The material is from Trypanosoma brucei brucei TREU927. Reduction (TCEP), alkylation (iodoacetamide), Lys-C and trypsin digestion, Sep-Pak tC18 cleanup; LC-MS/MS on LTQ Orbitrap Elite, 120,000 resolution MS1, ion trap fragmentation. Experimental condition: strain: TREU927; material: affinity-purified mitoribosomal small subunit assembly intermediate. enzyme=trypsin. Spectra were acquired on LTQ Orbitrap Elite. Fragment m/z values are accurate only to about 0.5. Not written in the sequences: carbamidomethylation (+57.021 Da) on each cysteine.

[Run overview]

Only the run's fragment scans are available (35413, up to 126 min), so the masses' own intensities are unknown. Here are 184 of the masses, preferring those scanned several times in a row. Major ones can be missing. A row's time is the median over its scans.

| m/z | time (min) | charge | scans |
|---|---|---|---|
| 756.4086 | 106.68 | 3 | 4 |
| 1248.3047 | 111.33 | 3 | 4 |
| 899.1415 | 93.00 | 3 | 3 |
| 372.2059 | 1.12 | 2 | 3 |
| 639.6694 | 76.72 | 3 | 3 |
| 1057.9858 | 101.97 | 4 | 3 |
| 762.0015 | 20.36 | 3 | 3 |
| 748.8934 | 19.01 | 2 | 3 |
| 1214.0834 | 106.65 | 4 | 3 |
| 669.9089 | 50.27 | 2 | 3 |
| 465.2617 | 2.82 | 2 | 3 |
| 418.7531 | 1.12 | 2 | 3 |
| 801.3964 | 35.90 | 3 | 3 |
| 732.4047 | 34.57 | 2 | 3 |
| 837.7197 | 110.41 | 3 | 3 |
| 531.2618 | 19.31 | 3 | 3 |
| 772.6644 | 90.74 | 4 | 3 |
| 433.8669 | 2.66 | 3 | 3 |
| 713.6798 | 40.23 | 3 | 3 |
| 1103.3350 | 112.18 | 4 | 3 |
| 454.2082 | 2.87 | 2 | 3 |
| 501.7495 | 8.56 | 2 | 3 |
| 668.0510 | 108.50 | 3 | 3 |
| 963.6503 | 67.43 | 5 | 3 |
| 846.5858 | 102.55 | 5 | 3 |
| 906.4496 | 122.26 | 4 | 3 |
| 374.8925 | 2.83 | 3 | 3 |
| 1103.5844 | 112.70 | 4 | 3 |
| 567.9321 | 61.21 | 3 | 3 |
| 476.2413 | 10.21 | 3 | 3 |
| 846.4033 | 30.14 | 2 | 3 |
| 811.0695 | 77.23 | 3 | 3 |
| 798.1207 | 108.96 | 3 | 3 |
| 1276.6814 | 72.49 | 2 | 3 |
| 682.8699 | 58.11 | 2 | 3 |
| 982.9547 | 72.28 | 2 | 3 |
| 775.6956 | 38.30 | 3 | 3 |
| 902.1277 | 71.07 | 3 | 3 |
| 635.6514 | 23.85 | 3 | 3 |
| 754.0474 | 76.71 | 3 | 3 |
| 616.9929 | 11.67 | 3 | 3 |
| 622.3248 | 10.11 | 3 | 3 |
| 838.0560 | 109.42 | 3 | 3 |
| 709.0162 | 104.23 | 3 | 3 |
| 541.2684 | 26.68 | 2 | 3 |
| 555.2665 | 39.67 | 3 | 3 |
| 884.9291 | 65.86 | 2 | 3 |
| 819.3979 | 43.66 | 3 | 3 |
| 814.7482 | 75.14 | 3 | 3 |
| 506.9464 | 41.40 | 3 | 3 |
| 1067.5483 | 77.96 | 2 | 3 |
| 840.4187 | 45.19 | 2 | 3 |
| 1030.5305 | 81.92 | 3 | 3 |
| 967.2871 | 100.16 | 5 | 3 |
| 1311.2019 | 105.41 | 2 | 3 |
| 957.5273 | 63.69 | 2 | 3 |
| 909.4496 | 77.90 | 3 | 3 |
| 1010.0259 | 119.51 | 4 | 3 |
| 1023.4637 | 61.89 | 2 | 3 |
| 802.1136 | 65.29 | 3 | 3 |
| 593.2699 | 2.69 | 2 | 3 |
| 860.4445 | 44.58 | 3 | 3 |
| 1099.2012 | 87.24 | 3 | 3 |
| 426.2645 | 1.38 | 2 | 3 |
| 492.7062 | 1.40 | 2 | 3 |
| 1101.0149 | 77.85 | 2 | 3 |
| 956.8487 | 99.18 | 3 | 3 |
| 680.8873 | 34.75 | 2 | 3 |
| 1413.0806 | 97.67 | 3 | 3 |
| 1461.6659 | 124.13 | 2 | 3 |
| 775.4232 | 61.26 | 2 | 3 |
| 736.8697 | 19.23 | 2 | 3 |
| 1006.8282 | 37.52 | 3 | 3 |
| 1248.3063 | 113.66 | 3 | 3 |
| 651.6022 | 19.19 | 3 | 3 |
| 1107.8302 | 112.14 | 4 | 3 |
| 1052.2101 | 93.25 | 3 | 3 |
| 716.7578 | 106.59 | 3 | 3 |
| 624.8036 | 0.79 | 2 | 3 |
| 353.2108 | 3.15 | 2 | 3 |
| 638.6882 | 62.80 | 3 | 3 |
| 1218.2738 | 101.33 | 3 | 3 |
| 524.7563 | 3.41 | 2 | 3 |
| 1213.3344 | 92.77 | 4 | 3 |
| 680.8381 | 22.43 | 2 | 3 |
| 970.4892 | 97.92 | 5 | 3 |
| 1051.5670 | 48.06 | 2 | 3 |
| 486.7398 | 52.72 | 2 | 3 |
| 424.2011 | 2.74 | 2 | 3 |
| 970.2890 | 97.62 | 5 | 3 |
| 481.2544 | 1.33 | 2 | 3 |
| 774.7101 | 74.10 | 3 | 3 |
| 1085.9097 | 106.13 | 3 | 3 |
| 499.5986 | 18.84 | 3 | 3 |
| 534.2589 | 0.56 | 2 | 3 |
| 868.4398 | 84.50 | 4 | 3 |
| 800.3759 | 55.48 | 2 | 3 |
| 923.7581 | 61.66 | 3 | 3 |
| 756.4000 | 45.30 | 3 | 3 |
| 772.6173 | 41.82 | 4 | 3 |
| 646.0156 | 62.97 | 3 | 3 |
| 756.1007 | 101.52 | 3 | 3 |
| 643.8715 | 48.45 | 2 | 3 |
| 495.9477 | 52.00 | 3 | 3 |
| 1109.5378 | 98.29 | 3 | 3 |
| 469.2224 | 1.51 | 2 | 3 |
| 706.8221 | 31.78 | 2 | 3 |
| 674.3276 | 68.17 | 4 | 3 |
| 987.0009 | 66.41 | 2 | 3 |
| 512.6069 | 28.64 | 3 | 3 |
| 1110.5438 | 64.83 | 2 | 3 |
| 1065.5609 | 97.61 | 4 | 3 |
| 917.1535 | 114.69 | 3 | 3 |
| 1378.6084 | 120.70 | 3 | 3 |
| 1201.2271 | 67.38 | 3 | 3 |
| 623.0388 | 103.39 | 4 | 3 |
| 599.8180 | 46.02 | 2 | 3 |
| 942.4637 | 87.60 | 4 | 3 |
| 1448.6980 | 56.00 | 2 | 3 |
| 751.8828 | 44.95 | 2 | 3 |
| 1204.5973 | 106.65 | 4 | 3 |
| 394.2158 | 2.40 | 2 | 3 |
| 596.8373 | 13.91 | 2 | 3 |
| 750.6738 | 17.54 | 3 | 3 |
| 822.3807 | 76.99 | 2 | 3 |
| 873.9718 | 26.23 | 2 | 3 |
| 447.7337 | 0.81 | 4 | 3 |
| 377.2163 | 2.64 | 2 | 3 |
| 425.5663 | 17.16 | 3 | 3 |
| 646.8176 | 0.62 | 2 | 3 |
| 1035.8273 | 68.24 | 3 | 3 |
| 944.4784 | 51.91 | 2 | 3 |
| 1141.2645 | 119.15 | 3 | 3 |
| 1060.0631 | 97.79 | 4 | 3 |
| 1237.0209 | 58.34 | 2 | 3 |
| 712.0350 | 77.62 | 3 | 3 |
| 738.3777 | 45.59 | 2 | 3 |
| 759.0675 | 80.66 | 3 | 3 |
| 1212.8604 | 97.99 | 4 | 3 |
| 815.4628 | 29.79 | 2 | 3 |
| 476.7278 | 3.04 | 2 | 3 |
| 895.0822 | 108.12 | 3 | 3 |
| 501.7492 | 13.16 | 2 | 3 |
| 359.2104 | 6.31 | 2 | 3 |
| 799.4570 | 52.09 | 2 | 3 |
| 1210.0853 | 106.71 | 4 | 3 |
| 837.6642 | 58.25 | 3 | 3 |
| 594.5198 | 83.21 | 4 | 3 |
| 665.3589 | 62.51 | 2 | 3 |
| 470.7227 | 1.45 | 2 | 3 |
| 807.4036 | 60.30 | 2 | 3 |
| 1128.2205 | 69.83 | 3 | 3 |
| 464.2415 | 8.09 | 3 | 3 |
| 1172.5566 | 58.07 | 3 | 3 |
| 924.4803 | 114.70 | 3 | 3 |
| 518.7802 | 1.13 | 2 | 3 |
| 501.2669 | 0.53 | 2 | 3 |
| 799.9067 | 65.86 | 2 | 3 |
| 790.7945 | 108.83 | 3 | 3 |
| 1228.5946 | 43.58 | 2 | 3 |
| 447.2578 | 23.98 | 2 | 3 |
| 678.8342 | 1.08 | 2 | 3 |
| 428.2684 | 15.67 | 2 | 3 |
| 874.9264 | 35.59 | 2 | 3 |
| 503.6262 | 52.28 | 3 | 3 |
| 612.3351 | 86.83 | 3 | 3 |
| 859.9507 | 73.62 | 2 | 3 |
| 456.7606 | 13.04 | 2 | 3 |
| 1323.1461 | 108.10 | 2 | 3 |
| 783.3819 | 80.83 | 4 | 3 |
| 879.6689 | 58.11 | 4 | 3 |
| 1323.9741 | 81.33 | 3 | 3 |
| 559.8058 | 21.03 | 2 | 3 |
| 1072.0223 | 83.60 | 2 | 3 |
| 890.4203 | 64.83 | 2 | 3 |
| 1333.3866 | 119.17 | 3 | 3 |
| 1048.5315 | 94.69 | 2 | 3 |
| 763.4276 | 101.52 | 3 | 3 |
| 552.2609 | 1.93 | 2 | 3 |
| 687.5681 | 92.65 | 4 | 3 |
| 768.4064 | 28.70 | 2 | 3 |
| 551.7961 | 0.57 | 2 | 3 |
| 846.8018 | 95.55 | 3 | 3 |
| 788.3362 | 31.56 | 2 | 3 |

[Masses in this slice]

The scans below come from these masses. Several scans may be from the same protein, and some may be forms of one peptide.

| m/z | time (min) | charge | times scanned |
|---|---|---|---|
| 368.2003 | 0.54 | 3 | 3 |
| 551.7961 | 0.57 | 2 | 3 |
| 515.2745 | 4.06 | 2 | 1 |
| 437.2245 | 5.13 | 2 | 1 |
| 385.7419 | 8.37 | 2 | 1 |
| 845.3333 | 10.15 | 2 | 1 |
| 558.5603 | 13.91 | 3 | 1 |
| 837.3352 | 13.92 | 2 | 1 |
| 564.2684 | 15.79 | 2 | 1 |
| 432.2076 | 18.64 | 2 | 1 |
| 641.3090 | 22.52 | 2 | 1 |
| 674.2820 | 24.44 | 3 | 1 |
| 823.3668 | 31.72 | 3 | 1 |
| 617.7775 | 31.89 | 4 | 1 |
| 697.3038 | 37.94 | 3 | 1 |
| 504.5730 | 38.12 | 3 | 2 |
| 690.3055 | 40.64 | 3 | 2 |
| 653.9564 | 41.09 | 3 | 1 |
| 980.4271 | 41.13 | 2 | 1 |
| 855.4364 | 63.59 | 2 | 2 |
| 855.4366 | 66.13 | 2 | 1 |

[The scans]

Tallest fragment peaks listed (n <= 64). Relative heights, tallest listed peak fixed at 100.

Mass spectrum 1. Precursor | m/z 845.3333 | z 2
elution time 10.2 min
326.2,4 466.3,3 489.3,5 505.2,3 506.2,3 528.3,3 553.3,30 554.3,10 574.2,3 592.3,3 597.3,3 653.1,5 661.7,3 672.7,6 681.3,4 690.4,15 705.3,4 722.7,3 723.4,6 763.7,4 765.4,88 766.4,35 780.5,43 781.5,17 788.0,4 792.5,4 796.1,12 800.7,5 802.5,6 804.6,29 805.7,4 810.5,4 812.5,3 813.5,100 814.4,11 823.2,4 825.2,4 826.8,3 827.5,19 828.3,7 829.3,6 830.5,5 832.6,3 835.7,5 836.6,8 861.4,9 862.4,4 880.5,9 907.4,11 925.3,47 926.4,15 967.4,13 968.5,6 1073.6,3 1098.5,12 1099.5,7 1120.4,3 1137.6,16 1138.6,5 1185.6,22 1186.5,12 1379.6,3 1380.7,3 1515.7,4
Fragment assignments:
466.3,y(3)
553.3,y(4)
765.4,y(6)
880.5,y(7)
967.4,y(8)
1098.5,y(9)
1185.6,y(10)
661.7,y(11) 2+
1379.6,y(12)
690.4,y(12) 2+
505.2,b(4)
592.3,b(5)
723.4,b(6)
925.3,b(8)
1137.6,b(10)
1515.7,b(13)
574.2,b(5)-H2O
705.3,b(6)-H2O
907.4,b(8)-H2O
1120.4,b(10)-NH3
836.6,p-H2O 2+
554.3,y(4) isotope
766.4,y(6) isotope
926.4,b(8) isotope
968.5,y(8) isotope
1099.5,y(9) isotope
1138.6,b(10) isotope
1186.5,y(10) isotope
1380.7,y(12) isotope
ID: YM(+15.99)GHSMSDPDSQYR (99%)
From: pyruvate dehydrogenase (acetyl-transferring) (Tb10.389.0890, Q388X3)

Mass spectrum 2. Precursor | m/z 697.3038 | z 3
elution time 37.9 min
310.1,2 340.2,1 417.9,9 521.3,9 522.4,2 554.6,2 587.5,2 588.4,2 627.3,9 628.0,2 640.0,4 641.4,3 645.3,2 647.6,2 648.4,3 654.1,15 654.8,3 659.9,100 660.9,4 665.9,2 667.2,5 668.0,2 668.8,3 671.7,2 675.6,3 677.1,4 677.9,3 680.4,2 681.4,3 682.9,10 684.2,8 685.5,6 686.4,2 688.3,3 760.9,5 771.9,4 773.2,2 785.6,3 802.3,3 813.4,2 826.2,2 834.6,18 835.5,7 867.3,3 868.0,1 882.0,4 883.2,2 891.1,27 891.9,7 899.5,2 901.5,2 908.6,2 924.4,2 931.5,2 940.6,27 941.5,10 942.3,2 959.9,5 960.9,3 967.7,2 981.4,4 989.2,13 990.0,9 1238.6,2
Fragment assignments:
521.3,y(5)
684.2,y(6)
760.9,y(12) 2+
834.6,y(13) 2+
891.1,y(14) 2+
940.6,y(15) 2+
627.3,y(15) 3+
989.2,y(16) 2+
659.9,y(16) 3+
310.1,b(3)
785.6,b(12) 2+
654.1,y(16)-NH3 3+ or y(16)-H2O 3+
522.4,y(5) isotope
ID: IPVIFCCENNHYGMGTR with a sodium ion in place of a proton (+21.982 Da) (unlocalised) (90%)
From: pyruvate dehydrogenase (acetyl-transferring) (Tb10.389.0890, Q388X3)

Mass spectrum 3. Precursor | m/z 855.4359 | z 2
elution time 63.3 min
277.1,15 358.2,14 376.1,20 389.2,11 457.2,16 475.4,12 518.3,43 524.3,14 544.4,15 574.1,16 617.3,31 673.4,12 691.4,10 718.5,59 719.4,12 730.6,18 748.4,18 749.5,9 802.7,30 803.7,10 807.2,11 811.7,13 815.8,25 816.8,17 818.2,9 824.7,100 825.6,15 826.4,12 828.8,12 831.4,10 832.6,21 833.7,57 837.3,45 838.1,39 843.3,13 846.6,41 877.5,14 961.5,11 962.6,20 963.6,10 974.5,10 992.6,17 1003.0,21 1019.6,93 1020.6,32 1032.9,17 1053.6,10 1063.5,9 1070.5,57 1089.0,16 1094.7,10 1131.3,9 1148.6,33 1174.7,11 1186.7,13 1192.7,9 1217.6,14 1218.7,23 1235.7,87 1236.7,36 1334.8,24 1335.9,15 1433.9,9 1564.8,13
Fragment assignments:
389.2,y(3)
518.3,y(4)
617.3,y(5)
718.5,y(6)
962.6,y(8)
1019.6,y(9)
1148.6,y(10)
1235.7,y(11)
1334.8,y(12)
1433.9,y(13)
277.1,b(2)
376.1,b(3)
475.4,b(4)
691.4,b(6)
748.4,b(7)
992.6,b(9)
1192.7,b(11)
358.2,b(3)-H2O
457.2,b(4)-H2O
544.4,b(5)-H2O
673.4,b(6)-H2O
974.5,b(9)-H2O
1174.7,b(11)-H2O
846.6,p-H2O 2+
719.4,y(6) isotope
749.5,b(7) isotope
963.6,y(8) isotope
1020.6,y(9) isotope
1236.7,y(11) isotope
1335.9,y(12) isotope
ID: EFVVSEGIMTVEEIK (99%)
From: pyruvate dehydrogenase (acetyl-transferring) (Tb10.389.0890, Q388X3)

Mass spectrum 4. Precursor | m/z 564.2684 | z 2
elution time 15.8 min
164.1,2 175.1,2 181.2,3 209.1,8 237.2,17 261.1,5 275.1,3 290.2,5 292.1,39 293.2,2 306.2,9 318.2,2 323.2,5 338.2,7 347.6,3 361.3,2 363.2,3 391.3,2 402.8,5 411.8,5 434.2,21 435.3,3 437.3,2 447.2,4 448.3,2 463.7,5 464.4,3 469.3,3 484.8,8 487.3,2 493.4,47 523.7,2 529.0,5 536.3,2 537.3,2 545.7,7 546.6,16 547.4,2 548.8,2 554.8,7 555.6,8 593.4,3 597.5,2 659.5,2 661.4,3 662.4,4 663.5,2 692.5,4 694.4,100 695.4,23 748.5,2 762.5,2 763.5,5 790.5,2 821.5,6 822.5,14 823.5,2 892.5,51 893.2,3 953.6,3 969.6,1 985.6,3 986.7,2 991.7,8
Fragment assignments:
175.1,y(1)
338.2,y(2)
469.3,y(3)
694.4,y(5)
822.5,y(6)
985.6,y(7)
493.4,y(7) 2+
306.2,b(3)
434.2,b(4)
659.5,b(6)
790.5,b(7)
953.6,b(8)
555.6,p-H2O 2+
435.3,b(4) isotope
695.4,y(5) isotope
823.5,y(6) isotope
986.7,y(7) isotope
ID: AAYQPQMYR (99%)
From: pyruvate dehydrogenase (acetyl-transferring) (Tb10.389.0890, Q388X3)

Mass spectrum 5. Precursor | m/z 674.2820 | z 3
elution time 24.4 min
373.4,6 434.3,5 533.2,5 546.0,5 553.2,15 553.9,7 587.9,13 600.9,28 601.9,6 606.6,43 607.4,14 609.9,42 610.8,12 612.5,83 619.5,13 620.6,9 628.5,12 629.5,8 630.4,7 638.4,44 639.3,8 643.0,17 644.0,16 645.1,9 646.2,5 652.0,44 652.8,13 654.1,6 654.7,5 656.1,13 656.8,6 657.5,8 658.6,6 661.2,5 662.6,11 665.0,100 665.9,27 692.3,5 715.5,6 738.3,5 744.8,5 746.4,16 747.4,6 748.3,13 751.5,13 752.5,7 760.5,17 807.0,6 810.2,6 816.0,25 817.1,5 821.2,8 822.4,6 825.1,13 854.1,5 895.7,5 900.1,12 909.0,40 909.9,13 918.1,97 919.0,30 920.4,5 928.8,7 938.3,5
Fragment assignments: none made
ID: not identified

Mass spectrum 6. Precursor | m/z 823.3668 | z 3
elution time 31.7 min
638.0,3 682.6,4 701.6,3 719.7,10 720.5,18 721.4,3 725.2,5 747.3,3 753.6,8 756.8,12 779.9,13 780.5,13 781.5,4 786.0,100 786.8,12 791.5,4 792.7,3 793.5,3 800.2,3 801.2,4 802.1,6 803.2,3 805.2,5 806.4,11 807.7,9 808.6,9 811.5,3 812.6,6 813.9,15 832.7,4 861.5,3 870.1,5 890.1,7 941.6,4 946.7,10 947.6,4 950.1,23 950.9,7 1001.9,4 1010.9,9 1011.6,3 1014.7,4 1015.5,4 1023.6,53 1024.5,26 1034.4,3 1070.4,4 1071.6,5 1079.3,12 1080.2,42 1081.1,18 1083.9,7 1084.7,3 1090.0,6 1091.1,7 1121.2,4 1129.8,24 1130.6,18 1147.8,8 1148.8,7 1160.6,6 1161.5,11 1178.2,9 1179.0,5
Relative to scan 2, this peptide measures about 378.19 Da heavier. Shifted by that mass, divided by the ion's charge: that scan's y(12) 2+ to 950.1 (y(15) 2+ here), y(13) 2+ to 1023.6 (y(16) 2+ here), y(14) 2+ to 1080.2 (y(17) 2+ here), y(15) 2+ to 1129.8 (y(18) 2+ here), y(15) 3+ to 753.6 (y(18) 3+ here).
Fragment assignments:
950.1,y(15) 2+
1023.6,y(16) 2+
1080.2,y(17) 2+
720.5,y(17) 3+
1129.8,y(18) 2+
753.6,y(18) 3+
1178.2,y(19) 2+
786.0,y(19) 3+
ID: IPVIFCCENNHYGMGTREDR (99%)
From: pyruvate dehydrogenase (acetyl-transferring) (Tb10.389.0890, Q388X3)

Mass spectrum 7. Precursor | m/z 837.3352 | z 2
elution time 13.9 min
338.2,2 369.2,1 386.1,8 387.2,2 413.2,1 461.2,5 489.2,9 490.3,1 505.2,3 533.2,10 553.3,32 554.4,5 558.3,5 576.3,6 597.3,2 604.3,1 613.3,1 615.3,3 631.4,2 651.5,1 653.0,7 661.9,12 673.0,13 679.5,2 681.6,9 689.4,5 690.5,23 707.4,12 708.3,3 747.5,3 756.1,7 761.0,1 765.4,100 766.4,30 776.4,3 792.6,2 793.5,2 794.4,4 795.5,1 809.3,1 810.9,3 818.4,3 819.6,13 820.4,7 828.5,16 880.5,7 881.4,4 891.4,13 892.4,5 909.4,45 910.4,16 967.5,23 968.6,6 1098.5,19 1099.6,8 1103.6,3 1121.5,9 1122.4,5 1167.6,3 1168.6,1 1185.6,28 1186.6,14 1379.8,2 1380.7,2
Compared with scan 1, the neutral mass is about 16.00 Da lighter. Recurring here: that scan's y(6), y(7), y(8), y(9), y(10), y(11) 2+, y(12) and y(12) 2+. Shifted by that mass: scan 1's b(4) to 489.2, b(5) to 576.3, b(6) to 707.4, b(8) to 909.4, b(10) to 1121.5.
Fragment assignments:
553.3,y(4)
765.4,y(6)
880.5,y(7)
967.5,y(8)
1098.5,y(9)
1185.6,y(10)
661.9,y(11) 2+
1379.8,y(12)
690.5,y(12) 2+
756.1,y(13) 2+
489.2,b(4)
576.3,b(5)
707.4,b(6)
794.4,b(7)
909.4,b(8)
1121.5,b(10)
1167.6,y(10)-H2O
681.6,y(12)-H2O 2+
558.3,b(5)-H2O
689.4,b(6)-H2O
776.4,b(7)-H2O
891.4,b(8)-H2O
1103.6,b(10)-H2O
461.2,a(4)
679.5,a(6)
828.5,p-H2O 2+
490.3,b(4) isotope
554.4,y(4) isotope
708.3,b(6) isotope
766.4,y(6) isotope
795.5,b(7) isotope
910.4,b(8) isotope
968.6,y(8) isotope
1099.6,y(9) isotope
1122.4,b(10) isotope
1168.6,y(10)-H2O isotope
1186.6,y(10) isotope
1380.7,y(12) isotope
ID: YMGHSMSDPDSQYR (99%)
From: pyruvate dehydrogenase (acetyl-transferring) (Tb10.389.0890, Q388X3)

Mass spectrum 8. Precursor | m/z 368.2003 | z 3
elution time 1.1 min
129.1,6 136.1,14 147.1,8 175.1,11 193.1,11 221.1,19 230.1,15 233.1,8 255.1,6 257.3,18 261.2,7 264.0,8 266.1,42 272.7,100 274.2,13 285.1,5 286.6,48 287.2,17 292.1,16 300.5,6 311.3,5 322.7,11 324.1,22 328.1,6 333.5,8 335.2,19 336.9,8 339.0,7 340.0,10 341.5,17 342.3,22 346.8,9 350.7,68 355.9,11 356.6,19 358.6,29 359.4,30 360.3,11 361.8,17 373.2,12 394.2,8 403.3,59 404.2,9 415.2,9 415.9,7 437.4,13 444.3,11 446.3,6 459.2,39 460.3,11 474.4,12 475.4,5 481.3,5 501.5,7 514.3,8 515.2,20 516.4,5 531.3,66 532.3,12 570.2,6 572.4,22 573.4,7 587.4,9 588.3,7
Fragment assignments:
175.1,y(1)
274.2,y(2)
403.3,y(3)
531.3,y(4)
266.1,y(4) 2+
322.7,y(5) 2+
437.4,y(7) 2+
459.2,b(4)
286.6,b(5) 2+
350.7,b(6) 2+
415.2,b(7) 2+
230.1,b(2) or b(4) 2+
404.2,y(3) isotope
460.3,b(4) isotope
532.3,y(4) isotope
ID: TKNDIQEVR (99%)
From: pyruvate dehydrogenase (acetyl-transferring) (Tb10.389.0890, Q388X3)

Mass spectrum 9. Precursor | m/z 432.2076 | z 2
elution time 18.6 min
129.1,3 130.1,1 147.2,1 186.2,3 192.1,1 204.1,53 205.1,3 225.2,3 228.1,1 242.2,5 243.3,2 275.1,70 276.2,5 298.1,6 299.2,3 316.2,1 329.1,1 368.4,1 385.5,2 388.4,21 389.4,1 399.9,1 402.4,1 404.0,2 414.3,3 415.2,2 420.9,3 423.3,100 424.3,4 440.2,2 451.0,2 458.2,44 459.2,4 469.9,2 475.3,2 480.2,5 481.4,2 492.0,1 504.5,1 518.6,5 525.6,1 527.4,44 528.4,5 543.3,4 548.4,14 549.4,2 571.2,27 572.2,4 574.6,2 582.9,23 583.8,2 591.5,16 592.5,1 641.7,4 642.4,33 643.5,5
Fragment assignments:
204.1,y(2)
275.1,y(3)
388.4,y(4)
548.4,y(5)
129.1,y(1)-H2O
186.2,y(2)-H2O
298.1,b(2)-H2O
458.2,b(3)-H2O
571.2,b(4)-H2O
642.4,b(5)-H2O
423.3,p-H2O 2+
389.4,y(4) isotope
459.2,b(3)-H2O isotope
549.4,y(5) isotope
572.2,b(4)-H2O isotope
643.5,b(5)-H2O isotope
ID: EWCLAGK (99%)
From: pyruvate dehydrogenase (acetyl-transferring) (Tb10.389.0890, Q388X3)

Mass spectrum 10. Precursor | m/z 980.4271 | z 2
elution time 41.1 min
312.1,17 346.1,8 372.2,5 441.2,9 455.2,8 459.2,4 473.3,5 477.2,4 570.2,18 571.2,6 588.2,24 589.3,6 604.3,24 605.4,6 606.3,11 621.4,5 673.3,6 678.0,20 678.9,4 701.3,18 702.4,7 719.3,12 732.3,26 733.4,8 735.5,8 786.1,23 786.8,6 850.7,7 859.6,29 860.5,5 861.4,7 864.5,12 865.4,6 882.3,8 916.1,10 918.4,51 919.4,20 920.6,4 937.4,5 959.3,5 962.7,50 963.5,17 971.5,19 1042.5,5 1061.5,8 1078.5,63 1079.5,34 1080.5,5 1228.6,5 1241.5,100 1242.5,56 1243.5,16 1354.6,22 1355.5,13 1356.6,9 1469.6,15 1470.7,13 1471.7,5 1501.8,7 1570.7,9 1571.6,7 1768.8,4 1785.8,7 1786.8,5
Fragment assignments:
312.1,y(2)
441.2,y(3)
604.3,y(4)
732.3,y(5)
861.4,y(6)
918.4,y(7)
1078.5,y(8)
1241.5,y(9)
621.4,y(9) 2+
1354.6,y(10)
678.0,y(10) 2+
1469.6,y(11)
735.5,y(11) 2+
1570.7,y(12)
786.1,y(12) 2+
859.6,y(13) 2+
916.1,y(14) 2+
606.3,b(5)
719.3,b(6)
882.3,b(7)
1042.5,b(8)
1228.6,b(10)
1356.6,b(11)
1785.8,b(14)
1061.5,y(8)-NH3
372.2,b(3)-H2O
473.3,b(4)-H2O
588.2,b(5)-H2O
701.3,b(6)-H2O
864.5,b(7)-H2O
1768.8,b(14)-NH3
971.5,p-H2O 2+
605.4,y(4) isotope
702.4,b(6)-H2O isotope
733.4,y(5) isotope
919.4,y(7) isotope
1079.5,y(8) isotope
1242.5,y(9) isotope
1355.5,y(10) isotope
1470.7,y(11) isotope
1571.6,y(12) isotope
1786.8,b(14) isotope
ID: ELFTDIYCGEQYEHR (99%)
From: pyruvate dehydrogenase (acetyl-transferring) (Tb10.389.0890, Q388X3)

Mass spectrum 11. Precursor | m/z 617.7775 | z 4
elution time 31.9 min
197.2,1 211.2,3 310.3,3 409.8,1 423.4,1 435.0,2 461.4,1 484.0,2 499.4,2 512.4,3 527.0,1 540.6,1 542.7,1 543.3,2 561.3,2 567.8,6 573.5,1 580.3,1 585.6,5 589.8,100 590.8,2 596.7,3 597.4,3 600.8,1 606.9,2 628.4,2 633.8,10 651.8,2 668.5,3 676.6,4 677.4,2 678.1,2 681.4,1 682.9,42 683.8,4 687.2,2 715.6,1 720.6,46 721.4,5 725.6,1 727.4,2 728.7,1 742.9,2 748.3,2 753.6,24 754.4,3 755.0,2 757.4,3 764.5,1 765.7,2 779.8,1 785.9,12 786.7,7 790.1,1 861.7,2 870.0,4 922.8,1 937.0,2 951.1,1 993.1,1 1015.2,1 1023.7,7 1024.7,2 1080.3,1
The same neutral mass as scan 6, at another charge and at about the same time. Shared peaks include that scan's y(16) 2+, y(17) 3+, y(18) 3+ and y(19) 3+.
Fragment assignments:
668.5,y(11) 2+
870.0,y(14) 2+
633.8,y(15) 3+
1023.7,y(16) 2+
682.9,y(16) 3+
720.6,y(17) 3+
753.6,y(18) 3+
785.9,y(19) 3+
211.2,b(2)
310.3,b(3)
ID: IPVIFCCENNHYGMGTREDR (99%)
From: pyruvate dehydrogenase (acetyl-transferring) (Tb10.389.0890, Q388X3)

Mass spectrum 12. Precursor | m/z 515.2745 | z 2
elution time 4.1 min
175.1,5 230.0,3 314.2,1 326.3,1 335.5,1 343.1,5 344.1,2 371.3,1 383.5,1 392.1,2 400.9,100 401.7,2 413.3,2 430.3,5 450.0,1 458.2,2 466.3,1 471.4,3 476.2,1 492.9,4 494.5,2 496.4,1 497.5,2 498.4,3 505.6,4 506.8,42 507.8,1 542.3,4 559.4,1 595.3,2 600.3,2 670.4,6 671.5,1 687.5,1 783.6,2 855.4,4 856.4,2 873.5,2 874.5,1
Fragment assignments:
175.1,y(1)
430.3,y(3)
400.9,y(6) 2+
458.2,y(7) 2+
230.0,b(2)
343.1,b(3)
471.4,b(4)
600.3,b(5)
855.4,b(7)
413.3,y(3)-NH3
542.3,y(4)-NH3
670.4,y(5)-NH3
671.5,y(5)-NH3 isotope
856.4,b(7) isotope
ID: NDIQEVRR (95%)
From: pyruvate dehydrogenase (acetyl-transferring) (Tb10.389.0890, Q388X3)

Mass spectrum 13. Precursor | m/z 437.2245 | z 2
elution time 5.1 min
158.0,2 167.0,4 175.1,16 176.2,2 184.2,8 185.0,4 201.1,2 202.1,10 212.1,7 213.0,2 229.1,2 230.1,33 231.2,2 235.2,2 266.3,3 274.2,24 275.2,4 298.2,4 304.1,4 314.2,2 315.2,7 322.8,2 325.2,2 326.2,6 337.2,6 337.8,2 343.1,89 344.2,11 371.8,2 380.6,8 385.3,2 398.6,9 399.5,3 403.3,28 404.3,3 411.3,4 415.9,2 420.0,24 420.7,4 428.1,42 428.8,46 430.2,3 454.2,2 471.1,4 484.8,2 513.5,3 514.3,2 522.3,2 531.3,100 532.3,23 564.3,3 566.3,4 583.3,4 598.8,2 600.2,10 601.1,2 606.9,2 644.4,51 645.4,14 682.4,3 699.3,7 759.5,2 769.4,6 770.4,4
Compared with scan 12, the neutral mass is about 156.10 Da lighter. The peaks in common include scan 12's b(2), b(3), b(4), b(5) and y(1). Shifted by that mass: scan 12's b(7) to 699.3 (b(6) here), y(3) to 274.2 (y(2) here).
Fragment assignments:
175.1,y(1)
274.2,y(2)
403.3,y(3)
531.3,y(4)
644.4,y(5)
759.5,y(6)
230.1,b(2)
343.1,b(3)
471.1,b(4)
600.2,b(5)
699.3,b(6)
385.3,y(3)-H2O
212.1,b(2)-H2O
326.2,b(3)-NH3
583.3,b(5)-NH3
202.1,a(2)
315.2,a(3)
428.1,p-H2O 2+
404.3,y(3) isotope
532.3,y(4) isotope
601.1,b(5) isotope
645.4,y(5) isotope
ID: NDIQEVR (99%)
From: pyruvate dehydrogenase (acetyl-transferring) (Tb10.389.0890, Q388X3)

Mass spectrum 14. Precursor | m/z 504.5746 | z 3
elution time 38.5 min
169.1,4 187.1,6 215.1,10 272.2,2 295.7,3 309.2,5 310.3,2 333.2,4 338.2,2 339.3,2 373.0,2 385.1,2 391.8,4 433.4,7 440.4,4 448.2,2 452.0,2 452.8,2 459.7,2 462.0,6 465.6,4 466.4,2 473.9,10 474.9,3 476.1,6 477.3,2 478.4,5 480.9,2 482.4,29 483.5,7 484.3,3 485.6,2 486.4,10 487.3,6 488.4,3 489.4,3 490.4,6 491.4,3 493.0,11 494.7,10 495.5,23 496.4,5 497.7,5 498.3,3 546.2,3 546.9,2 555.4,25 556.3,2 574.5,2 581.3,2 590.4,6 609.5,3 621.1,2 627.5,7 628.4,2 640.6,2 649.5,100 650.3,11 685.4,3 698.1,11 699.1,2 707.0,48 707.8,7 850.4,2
Fragment assignments: none made
ID: unassigned

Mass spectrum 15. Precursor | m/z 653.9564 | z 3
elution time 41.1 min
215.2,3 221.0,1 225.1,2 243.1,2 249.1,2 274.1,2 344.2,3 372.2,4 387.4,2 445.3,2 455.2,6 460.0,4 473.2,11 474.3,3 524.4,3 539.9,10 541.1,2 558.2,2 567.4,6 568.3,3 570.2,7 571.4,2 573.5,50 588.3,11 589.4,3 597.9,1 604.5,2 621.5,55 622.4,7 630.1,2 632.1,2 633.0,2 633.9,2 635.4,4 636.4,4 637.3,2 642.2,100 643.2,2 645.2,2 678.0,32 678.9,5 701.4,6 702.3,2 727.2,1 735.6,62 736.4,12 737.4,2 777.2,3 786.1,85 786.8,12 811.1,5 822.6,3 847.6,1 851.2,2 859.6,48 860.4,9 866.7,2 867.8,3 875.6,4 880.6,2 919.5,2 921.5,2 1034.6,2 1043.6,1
The same neutral mass as scan 10, in a different charge state and at about the same time. Shared peaks include that scan's y(9) 2+, y(10) 2+, y(11) 2+, y(12) 2+ and y(13) 2+.
Fragment assignments:
460.0,y(7) 2+
539.9,y(8) 2+
621.5,y(9) 2+
678.0,y(10) 2+
735.6,y(11) 2+
786.1,y(12) 2+
859.6,y(13) 2+
573.5,y(13) 3+
243.1,b(2)
372.2,b(3)-H2O
473.2,b(4)-H2O
588.3,b(5)-H2O
701.4,b(6)-H2O
215.2,a(2)
474.3,b(4)-H2O isotope
589.4,b(5)-H2O isotope
702.3,b(6)-H2O isotope
ID: ELFTDIYCGEQYEHR (99%)
From: pyruvate dehydrogenase (acetyl-transferring) (Tb10.389.0890, Q388X3)

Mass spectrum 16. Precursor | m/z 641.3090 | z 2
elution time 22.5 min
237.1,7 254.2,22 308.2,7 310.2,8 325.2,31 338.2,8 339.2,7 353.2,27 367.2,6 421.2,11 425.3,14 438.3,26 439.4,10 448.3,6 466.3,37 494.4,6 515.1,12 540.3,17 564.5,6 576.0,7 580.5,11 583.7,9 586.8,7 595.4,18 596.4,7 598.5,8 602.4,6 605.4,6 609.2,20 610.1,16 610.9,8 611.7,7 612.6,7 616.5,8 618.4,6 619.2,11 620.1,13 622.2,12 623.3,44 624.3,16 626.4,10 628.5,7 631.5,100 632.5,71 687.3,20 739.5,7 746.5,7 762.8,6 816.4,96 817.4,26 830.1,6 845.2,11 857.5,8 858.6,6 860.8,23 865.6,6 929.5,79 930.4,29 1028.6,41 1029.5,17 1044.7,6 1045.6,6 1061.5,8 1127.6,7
Fragment assignments:
338.2,y(2)
425.3,y(3)
540.3,y(4)
687.3,y(5)
816.4,y(6)
929.5,y(7)
1028.6,y(8)
1127.6,y(9)
564.5,y(9) 2+
254.2,b(3)
353.2,b(4)
466.3,b(5)
595.4,b(6)
857.5,b(8)
448.3,b(5)-H2O
325.2,a(4)
438.3,a(5)
596.4,b(6) isotope
817.4,y(6) isotope
930.4,y(7) isotope
1029.5,y(8) isotope
ID: GPVVLEM(+15.99)DSYR (99%)
From: pyruvate dehydrogenase (acetyl-transferring) (Tb10.389.0890, Q388X3)

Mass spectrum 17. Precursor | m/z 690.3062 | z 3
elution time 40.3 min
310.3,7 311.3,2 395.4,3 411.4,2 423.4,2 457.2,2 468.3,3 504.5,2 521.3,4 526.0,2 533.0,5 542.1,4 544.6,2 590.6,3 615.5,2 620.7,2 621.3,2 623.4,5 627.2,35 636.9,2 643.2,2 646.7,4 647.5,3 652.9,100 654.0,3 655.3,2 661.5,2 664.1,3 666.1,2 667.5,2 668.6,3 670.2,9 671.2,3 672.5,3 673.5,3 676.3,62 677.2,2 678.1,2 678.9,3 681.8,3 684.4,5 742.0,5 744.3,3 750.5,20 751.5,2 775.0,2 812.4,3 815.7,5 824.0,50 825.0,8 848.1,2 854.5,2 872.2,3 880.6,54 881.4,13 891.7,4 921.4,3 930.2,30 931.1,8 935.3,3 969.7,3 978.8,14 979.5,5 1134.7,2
Relative to scan 2, the neutral mass is about 20.99 Da lighter. Recurring here: that scan's b(3) and y(5). Shifted by that mass, divided by the ion's charge: scan 2's y(12) 2+ to 750.5, y(13) 2+ to 824.0, y(14) 2+ to 880.6, y(15) 2+ to 930.2, y(16) 2+ to 978.8.
Fragment assignments:
521.3,y(5)
468.3,y(8) 2+
670.2,y(11) 2+
750.5,y(12) 2+
824.0,y(13) 2+
880.6,y(14) 2+
930.2,y(15) 2+
978.8,y(16) 2+
652.9,y(16) 3+
310.3,b(3)
423.4,b(4)
ID: IPVIFCCEN(+0.98)NHYGMGTR (90%); else IPVIFCCENN(+0.98)HYGMGTR (5%)
Same sequence; the site is what is uncertain.
From: pyruvate dehydrogenase (acetyl-transferring) (Tb10.389.0890, Q388X3)

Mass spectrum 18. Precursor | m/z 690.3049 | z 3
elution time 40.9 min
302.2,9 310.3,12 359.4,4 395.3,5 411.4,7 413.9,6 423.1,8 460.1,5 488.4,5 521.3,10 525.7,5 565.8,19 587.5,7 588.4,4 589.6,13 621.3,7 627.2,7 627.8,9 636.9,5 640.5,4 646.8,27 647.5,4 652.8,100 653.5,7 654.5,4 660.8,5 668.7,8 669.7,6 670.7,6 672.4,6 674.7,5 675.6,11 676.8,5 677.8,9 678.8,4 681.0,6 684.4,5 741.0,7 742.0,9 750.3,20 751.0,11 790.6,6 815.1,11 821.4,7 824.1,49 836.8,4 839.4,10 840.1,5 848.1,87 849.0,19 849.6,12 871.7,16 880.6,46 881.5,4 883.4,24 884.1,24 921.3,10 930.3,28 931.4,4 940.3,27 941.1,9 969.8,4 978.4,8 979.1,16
The same precursor as scan 17. A modification may sit on another residue here, which would move the fragments between the two sites. Recurring here: scan 17's b(4), y(5), y(12) 2+, y(13) 2+, y(14) 2+, y(15) 2+, y(16) 2+ and y(16) 3+.
Fragment assignments:
521.3,y(5)
821.4,y(7)
525.7,y(9) 2+
750.3,y(12) 2+
824.1,y(13) 2+
880.6,y(14) 2+
930.3,y(15) 2+
978.4,y(16) 2+
652.8,y(16) 3+
310.3,b(3)
423.1,b(4)
ID: IPVIFCCENN(+0.98)HYGMGTR (55%); else IPVIFCCEN(+0.98)NHYGMGTR (45%)
Same sequence; the site is what is uncertain.
From: pyruvate dehydrogenase (acetyl-transferring) (Tb10.389.0890, Q388X3)

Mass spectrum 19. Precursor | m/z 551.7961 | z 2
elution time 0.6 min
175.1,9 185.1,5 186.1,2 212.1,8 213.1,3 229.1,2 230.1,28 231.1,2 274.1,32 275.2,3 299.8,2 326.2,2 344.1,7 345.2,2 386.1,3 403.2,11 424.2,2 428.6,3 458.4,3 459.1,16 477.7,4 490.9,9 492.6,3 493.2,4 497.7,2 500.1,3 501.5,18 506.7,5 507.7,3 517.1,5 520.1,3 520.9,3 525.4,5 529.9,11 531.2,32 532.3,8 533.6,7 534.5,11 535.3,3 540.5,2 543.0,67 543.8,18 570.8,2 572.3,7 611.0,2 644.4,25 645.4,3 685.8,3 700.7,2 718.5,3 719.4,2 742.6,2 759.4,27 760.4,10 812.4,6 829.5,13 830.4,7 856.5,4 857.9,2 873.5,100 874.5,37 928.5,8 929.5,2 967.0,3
The same neutral mass as scan 8, at another charge and at about the same time. Recurring here: scan 8's b(4), y(1), y(2), y(3) and y(4).
Fragment assignments:
175.1,y(1)
274.1,y(2)
403.2,y(3)
531.2,y(4)
644.4,y(5)
759.4,y(6)
873.5,y(7)
501.5,y(8) 2+
230.1,b(2)
344.1,b(3)
459.1,b(4)
572.3,b(5)
829.5,b(7)
928.5,b(8)
386.1,y(3)-NH3
212.1,b(2)-H2O
326.2,b(3)-H2O
812.4,b(7)-NH3
543.0,p-H2O 2+
532.3,y(4) isotope
645.4,y(5) isotope
760.4,y(6) isotope
830.4,b(7) isotope
874.5,y(7) isotope
929.5,b(8) isotope
ID: TKNDIQEVR (99%)
From: pyruvate dehydrogenase (acetyl-transferring) (Tb10.389.0890, Q388X3)

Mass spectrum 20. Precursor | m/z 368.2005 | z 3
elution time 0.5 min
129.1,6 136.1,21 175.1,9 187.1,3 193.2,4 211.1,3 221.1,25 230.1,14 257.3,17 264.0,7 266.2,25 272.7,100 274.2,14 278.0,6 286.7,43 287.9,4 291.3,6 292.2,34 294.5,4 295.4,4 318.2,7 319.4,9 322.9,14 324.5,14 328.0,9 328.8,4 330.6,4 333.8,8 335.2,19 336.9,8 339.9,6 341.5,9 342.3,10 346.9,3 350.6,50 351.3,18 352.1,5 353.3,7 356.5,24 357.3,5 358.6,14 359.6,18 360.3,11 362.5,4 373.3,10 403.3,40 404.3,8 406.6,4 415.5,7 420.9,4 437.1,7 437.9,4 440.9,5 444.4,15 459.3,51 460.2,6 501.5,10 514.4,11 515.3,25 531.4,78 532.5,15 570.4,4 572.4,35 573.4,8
The same precursor as scan 8. The peaks in common include that scan's b(5) 2+, b(6) 2+, y(1), y(2), y(3), y(4), y(4) 2+ and y(5) 2+.
Fragment assignments:
175.1,y(1)
274.2,y(2)
403.3,y(3)
531.4,y(4)
266.2,y(4) 2+
322.9,y(5) 2+
501.5,y(8) 2+
459.3,b(4)
572.4,b(5)
286.7,b(5) 2+
350.6,b(6) 2+
230.1,b(4) 2+ or b(2)
257.3,y(4)-H2O 2+ or y(2)-NH3
404.3,y(3) isotope
460.2,b(4) isotope
532.5,y(4) isotope
573.4,b(5) isotope
ID: TKNDIQEVR (99%)
From: pyruvate dehydrogenase (acetyl-transferring) (Tb10.389.0890, Q388X3)

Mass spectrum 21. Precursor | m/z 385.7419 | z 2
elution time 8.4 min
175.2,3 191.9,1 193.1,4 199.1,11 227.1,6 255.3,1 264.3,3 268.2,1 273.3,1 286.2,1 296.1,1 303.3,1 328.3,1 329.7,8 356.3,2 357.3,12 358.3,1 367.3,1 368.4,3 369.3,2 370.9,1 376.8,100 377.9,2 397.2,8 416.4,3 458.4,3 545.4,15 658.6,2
Fragment assignments:
357.3,y(3)
458.4,y(4)
397.2,b(4)-NH3
376.8,p-H2O 2+
358.3,y(3) isotope
ID: QAITPLK (60%)
From: pyruvate dehydrogenase (acetyl-transferring) (Tb10.389.0890, Q388X3), if the peptide is right

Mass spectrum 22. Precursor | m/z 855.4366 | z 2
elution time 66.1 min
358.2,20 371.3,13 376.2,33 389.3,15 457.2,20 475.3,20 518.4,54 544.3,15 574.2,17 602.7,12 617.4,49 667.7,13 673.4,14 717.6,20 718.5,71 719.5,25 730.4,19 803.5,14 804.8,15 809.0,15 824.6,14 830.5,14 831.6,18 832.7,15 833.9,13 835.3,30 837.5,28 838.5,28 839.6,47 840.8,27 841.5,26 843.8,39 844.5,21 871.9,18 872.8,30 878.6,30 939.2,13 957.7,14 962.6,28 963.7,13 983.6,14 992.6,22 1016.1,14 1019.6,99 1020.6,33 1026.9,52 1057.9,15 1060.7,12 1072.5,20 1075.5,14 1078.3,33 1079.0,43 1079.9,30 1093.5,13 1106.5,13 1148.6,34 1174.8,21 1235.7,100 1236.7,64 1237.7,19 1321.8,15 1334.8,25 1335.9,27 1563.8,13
The same precursor as scan 3, but 3 min later. The peaks in common include that scan's y(4), y(5), y(6), y(8), y(9), y(10), y(11) and y(12).
Fragment assignments:
389.3,y(3)
518.4,y(4)
617.4,y(5)
718.5,y(6)
962.6,y(8)
1019.6,y(9)
1148.6,y(10)
1235.7,y(11)
1334.8,y(12)
717.6,y(13) 2+
376.2,b(3)
475.3,b(4)
992.6,b(9)
1093.5,b(10)
1321.8,b(12)
1563.8,b(14)
371.3,y(3)-H2O
358.2,b(3)-H2O
457.2,b(4)-H2O
544.3,b(5)-H2O
673.4,b(6)-H2O
730.4,b(7)-H2O
1075.5,b(10)-H2O
719.5,y(6) isotope
963.7,y(8) isotope
1020.6,y(9) isotope
1236.7,y(11) isotope
ID: EFVVSEGIMTVEEIK (99%)
From: pyruvate dehydrogenase (acetyl-transferring) (Tb10.389.0890, Q388X3)

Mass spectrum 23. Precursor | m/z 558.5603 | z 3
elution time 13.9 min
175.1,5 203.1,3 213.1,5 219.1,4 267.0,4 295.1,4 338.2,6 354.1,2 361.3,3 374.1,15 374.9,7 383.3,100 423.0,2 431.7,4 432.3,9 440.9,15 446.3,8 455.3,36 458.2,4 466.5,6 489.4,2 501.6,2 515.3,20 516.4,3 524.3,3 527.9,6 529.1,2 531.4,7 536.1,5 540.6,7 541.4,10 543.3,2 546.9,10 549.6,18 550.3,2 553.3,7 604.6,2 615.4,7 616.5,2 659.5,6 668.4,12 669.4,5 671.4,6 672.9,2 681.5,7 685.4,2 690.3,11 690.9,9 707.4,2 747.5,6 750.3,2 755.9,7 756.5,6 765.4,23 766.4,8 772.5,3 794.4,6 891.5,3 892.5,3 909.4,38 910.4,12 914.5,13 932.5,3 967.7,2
Same neutral mass as scan 7, at another charge and at about the same time. The peaks in common include scan 7's b(6), b(7), b(8), y(4), y(6), y(12) 2+ and y(13) 2+.
Fragment assignments:
175.1,y(1)
338.2,y(2)
553.3,y(4)
668.4,y(5)
765.4,y(6)
383.3,y(6) 2+
440.9,y(7) 2+
549.6,y(9) 2+
690.3,y(12) 2+
755.9,y(13) 2+
295.1,b(2)
707.4,b(6)
794.4,b(7)
909.4,b(8)
455.3,b(8) 2+
446.3,b(8)-H2O 2+
669.4,y(5) isotope
766.4,y(6) isotope
910.4,b(8) isotope
ID: YMGHSMSDPDSQYR (99%)
From: pyruvate dehydrogenase (acetyl-transferring) (Tb10.389.0890, Q388X3)

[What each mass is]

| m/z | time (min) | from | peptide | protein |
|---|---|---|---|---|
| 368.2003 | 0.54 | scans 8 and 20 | TKNDIQEVR | pyruvate dehydrogenase (acetyl-transferring) (Q388X3) |
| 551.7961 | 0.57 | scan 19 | TKNDIQEVR | pyruvate dehydrogenase (acetyl-transferring) (Q388X3) |
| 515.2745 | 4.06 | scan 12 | NDIQEVRR | pyruvate dehydrogenase (acetyl-transferring) (Q388X3) |
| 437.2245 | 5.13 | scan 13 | NDIQEVR | pyruvate dehydrogenase (acetyl-transferring) (Q388X3) |
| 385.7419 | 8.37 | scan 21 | QAITPLK (uncertain) | pyruvate dehydrogenase (acetyl-transferring) (Q388X3), if the peptide is right |
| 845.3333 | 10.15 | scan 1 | YM(+15.99)GHSMSDPDSQYR | pyruvate dehydrogenase (acetyl-transferring) (Q388X3) |
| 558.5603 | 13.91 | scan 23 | YMGHSMSDPDSQYR | pyruvate dehydrogenase (acetyl-transferring) (Q388X3) |
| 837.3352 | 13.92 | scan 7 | YMGHSMSDPDSQYR | pyruvate dehydrogenase (acetyl-transferring) (Q388X3) |
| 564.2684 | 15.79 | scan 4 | AAYQPQMYR | pyruvate dehydrogenase (acetyl-transferring) (Q388X3) |
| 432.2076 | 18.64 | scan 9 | EWCLAGK | pyruvate dehydrogenase (acetyl-transferring) (Q388X3) |
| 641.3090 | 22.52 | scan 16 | GPVVLEM(+15.99)DSYR | pyruvate dehydrogenase (acetyl-transferring) (Q388X3) |
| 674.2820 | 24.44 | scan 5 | not assigned | - |
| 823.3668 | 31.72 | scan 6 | IPVIFCCENNHYGMGTREDR | pyruvate dehydrogenase (acetyl-transferring) (Q388X3) |
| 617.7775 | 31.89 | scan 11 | IPVIFCCENNHYGMGTREDR | pyruvate dehydrogenase (acetyl-transferring) (Q388X3) |
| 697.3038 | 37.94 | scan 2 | IPVIFCCENNHYGMGTR, carrying a sodium ion in place of a proton (+21.982 Da) at an undetermined site | pyruvate dehydrogenase (acetyl-transferring) (Q388X3) |
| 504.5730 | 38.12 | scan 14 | not assigned | - |
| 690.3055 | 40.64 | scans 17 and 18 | IPVIFCCEN(+0.98)NHYGMGTR (site uncertain) | pyruvate dehydrogenase (acetyl-transferring) (Q388X3) |
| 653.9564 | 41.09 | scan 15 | ELFTDIYCGEQYEHR | pyruvate dehydrogenase (acetyl-transferring) (Q388X3) |
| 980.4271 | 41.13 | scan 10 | ELFTDIYCGEQYEHR | pyruvate dehydrogenase (acetyl-transferring) (Q388X3) |
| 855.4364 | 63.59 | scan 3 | EFVVSEGIMTVEEIK | pyruvate dehydrogenase (acetyl-transferring) (Q388X3) |
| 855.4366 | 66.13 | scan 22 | EFVVSEGIMTVEEIK | pyruvate dehydrogenase (acetyl-transferring) (Q388X3) |

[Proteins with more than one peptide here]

- Scans 1, 2, 3, 4, 6, 7, 8, 9, 10, 11, 12, 13, 15, 16, 17, 18, 19, 20, 22 and 23: 11 peptides of pyruvate dehydrogenase (acetyl-transferring) (Tb10.389.0890, Q388X3). These scans cover residues 207-235, 262-303, 313-327 and 354-368 of its 378 residues. Scan 21 may belong here too.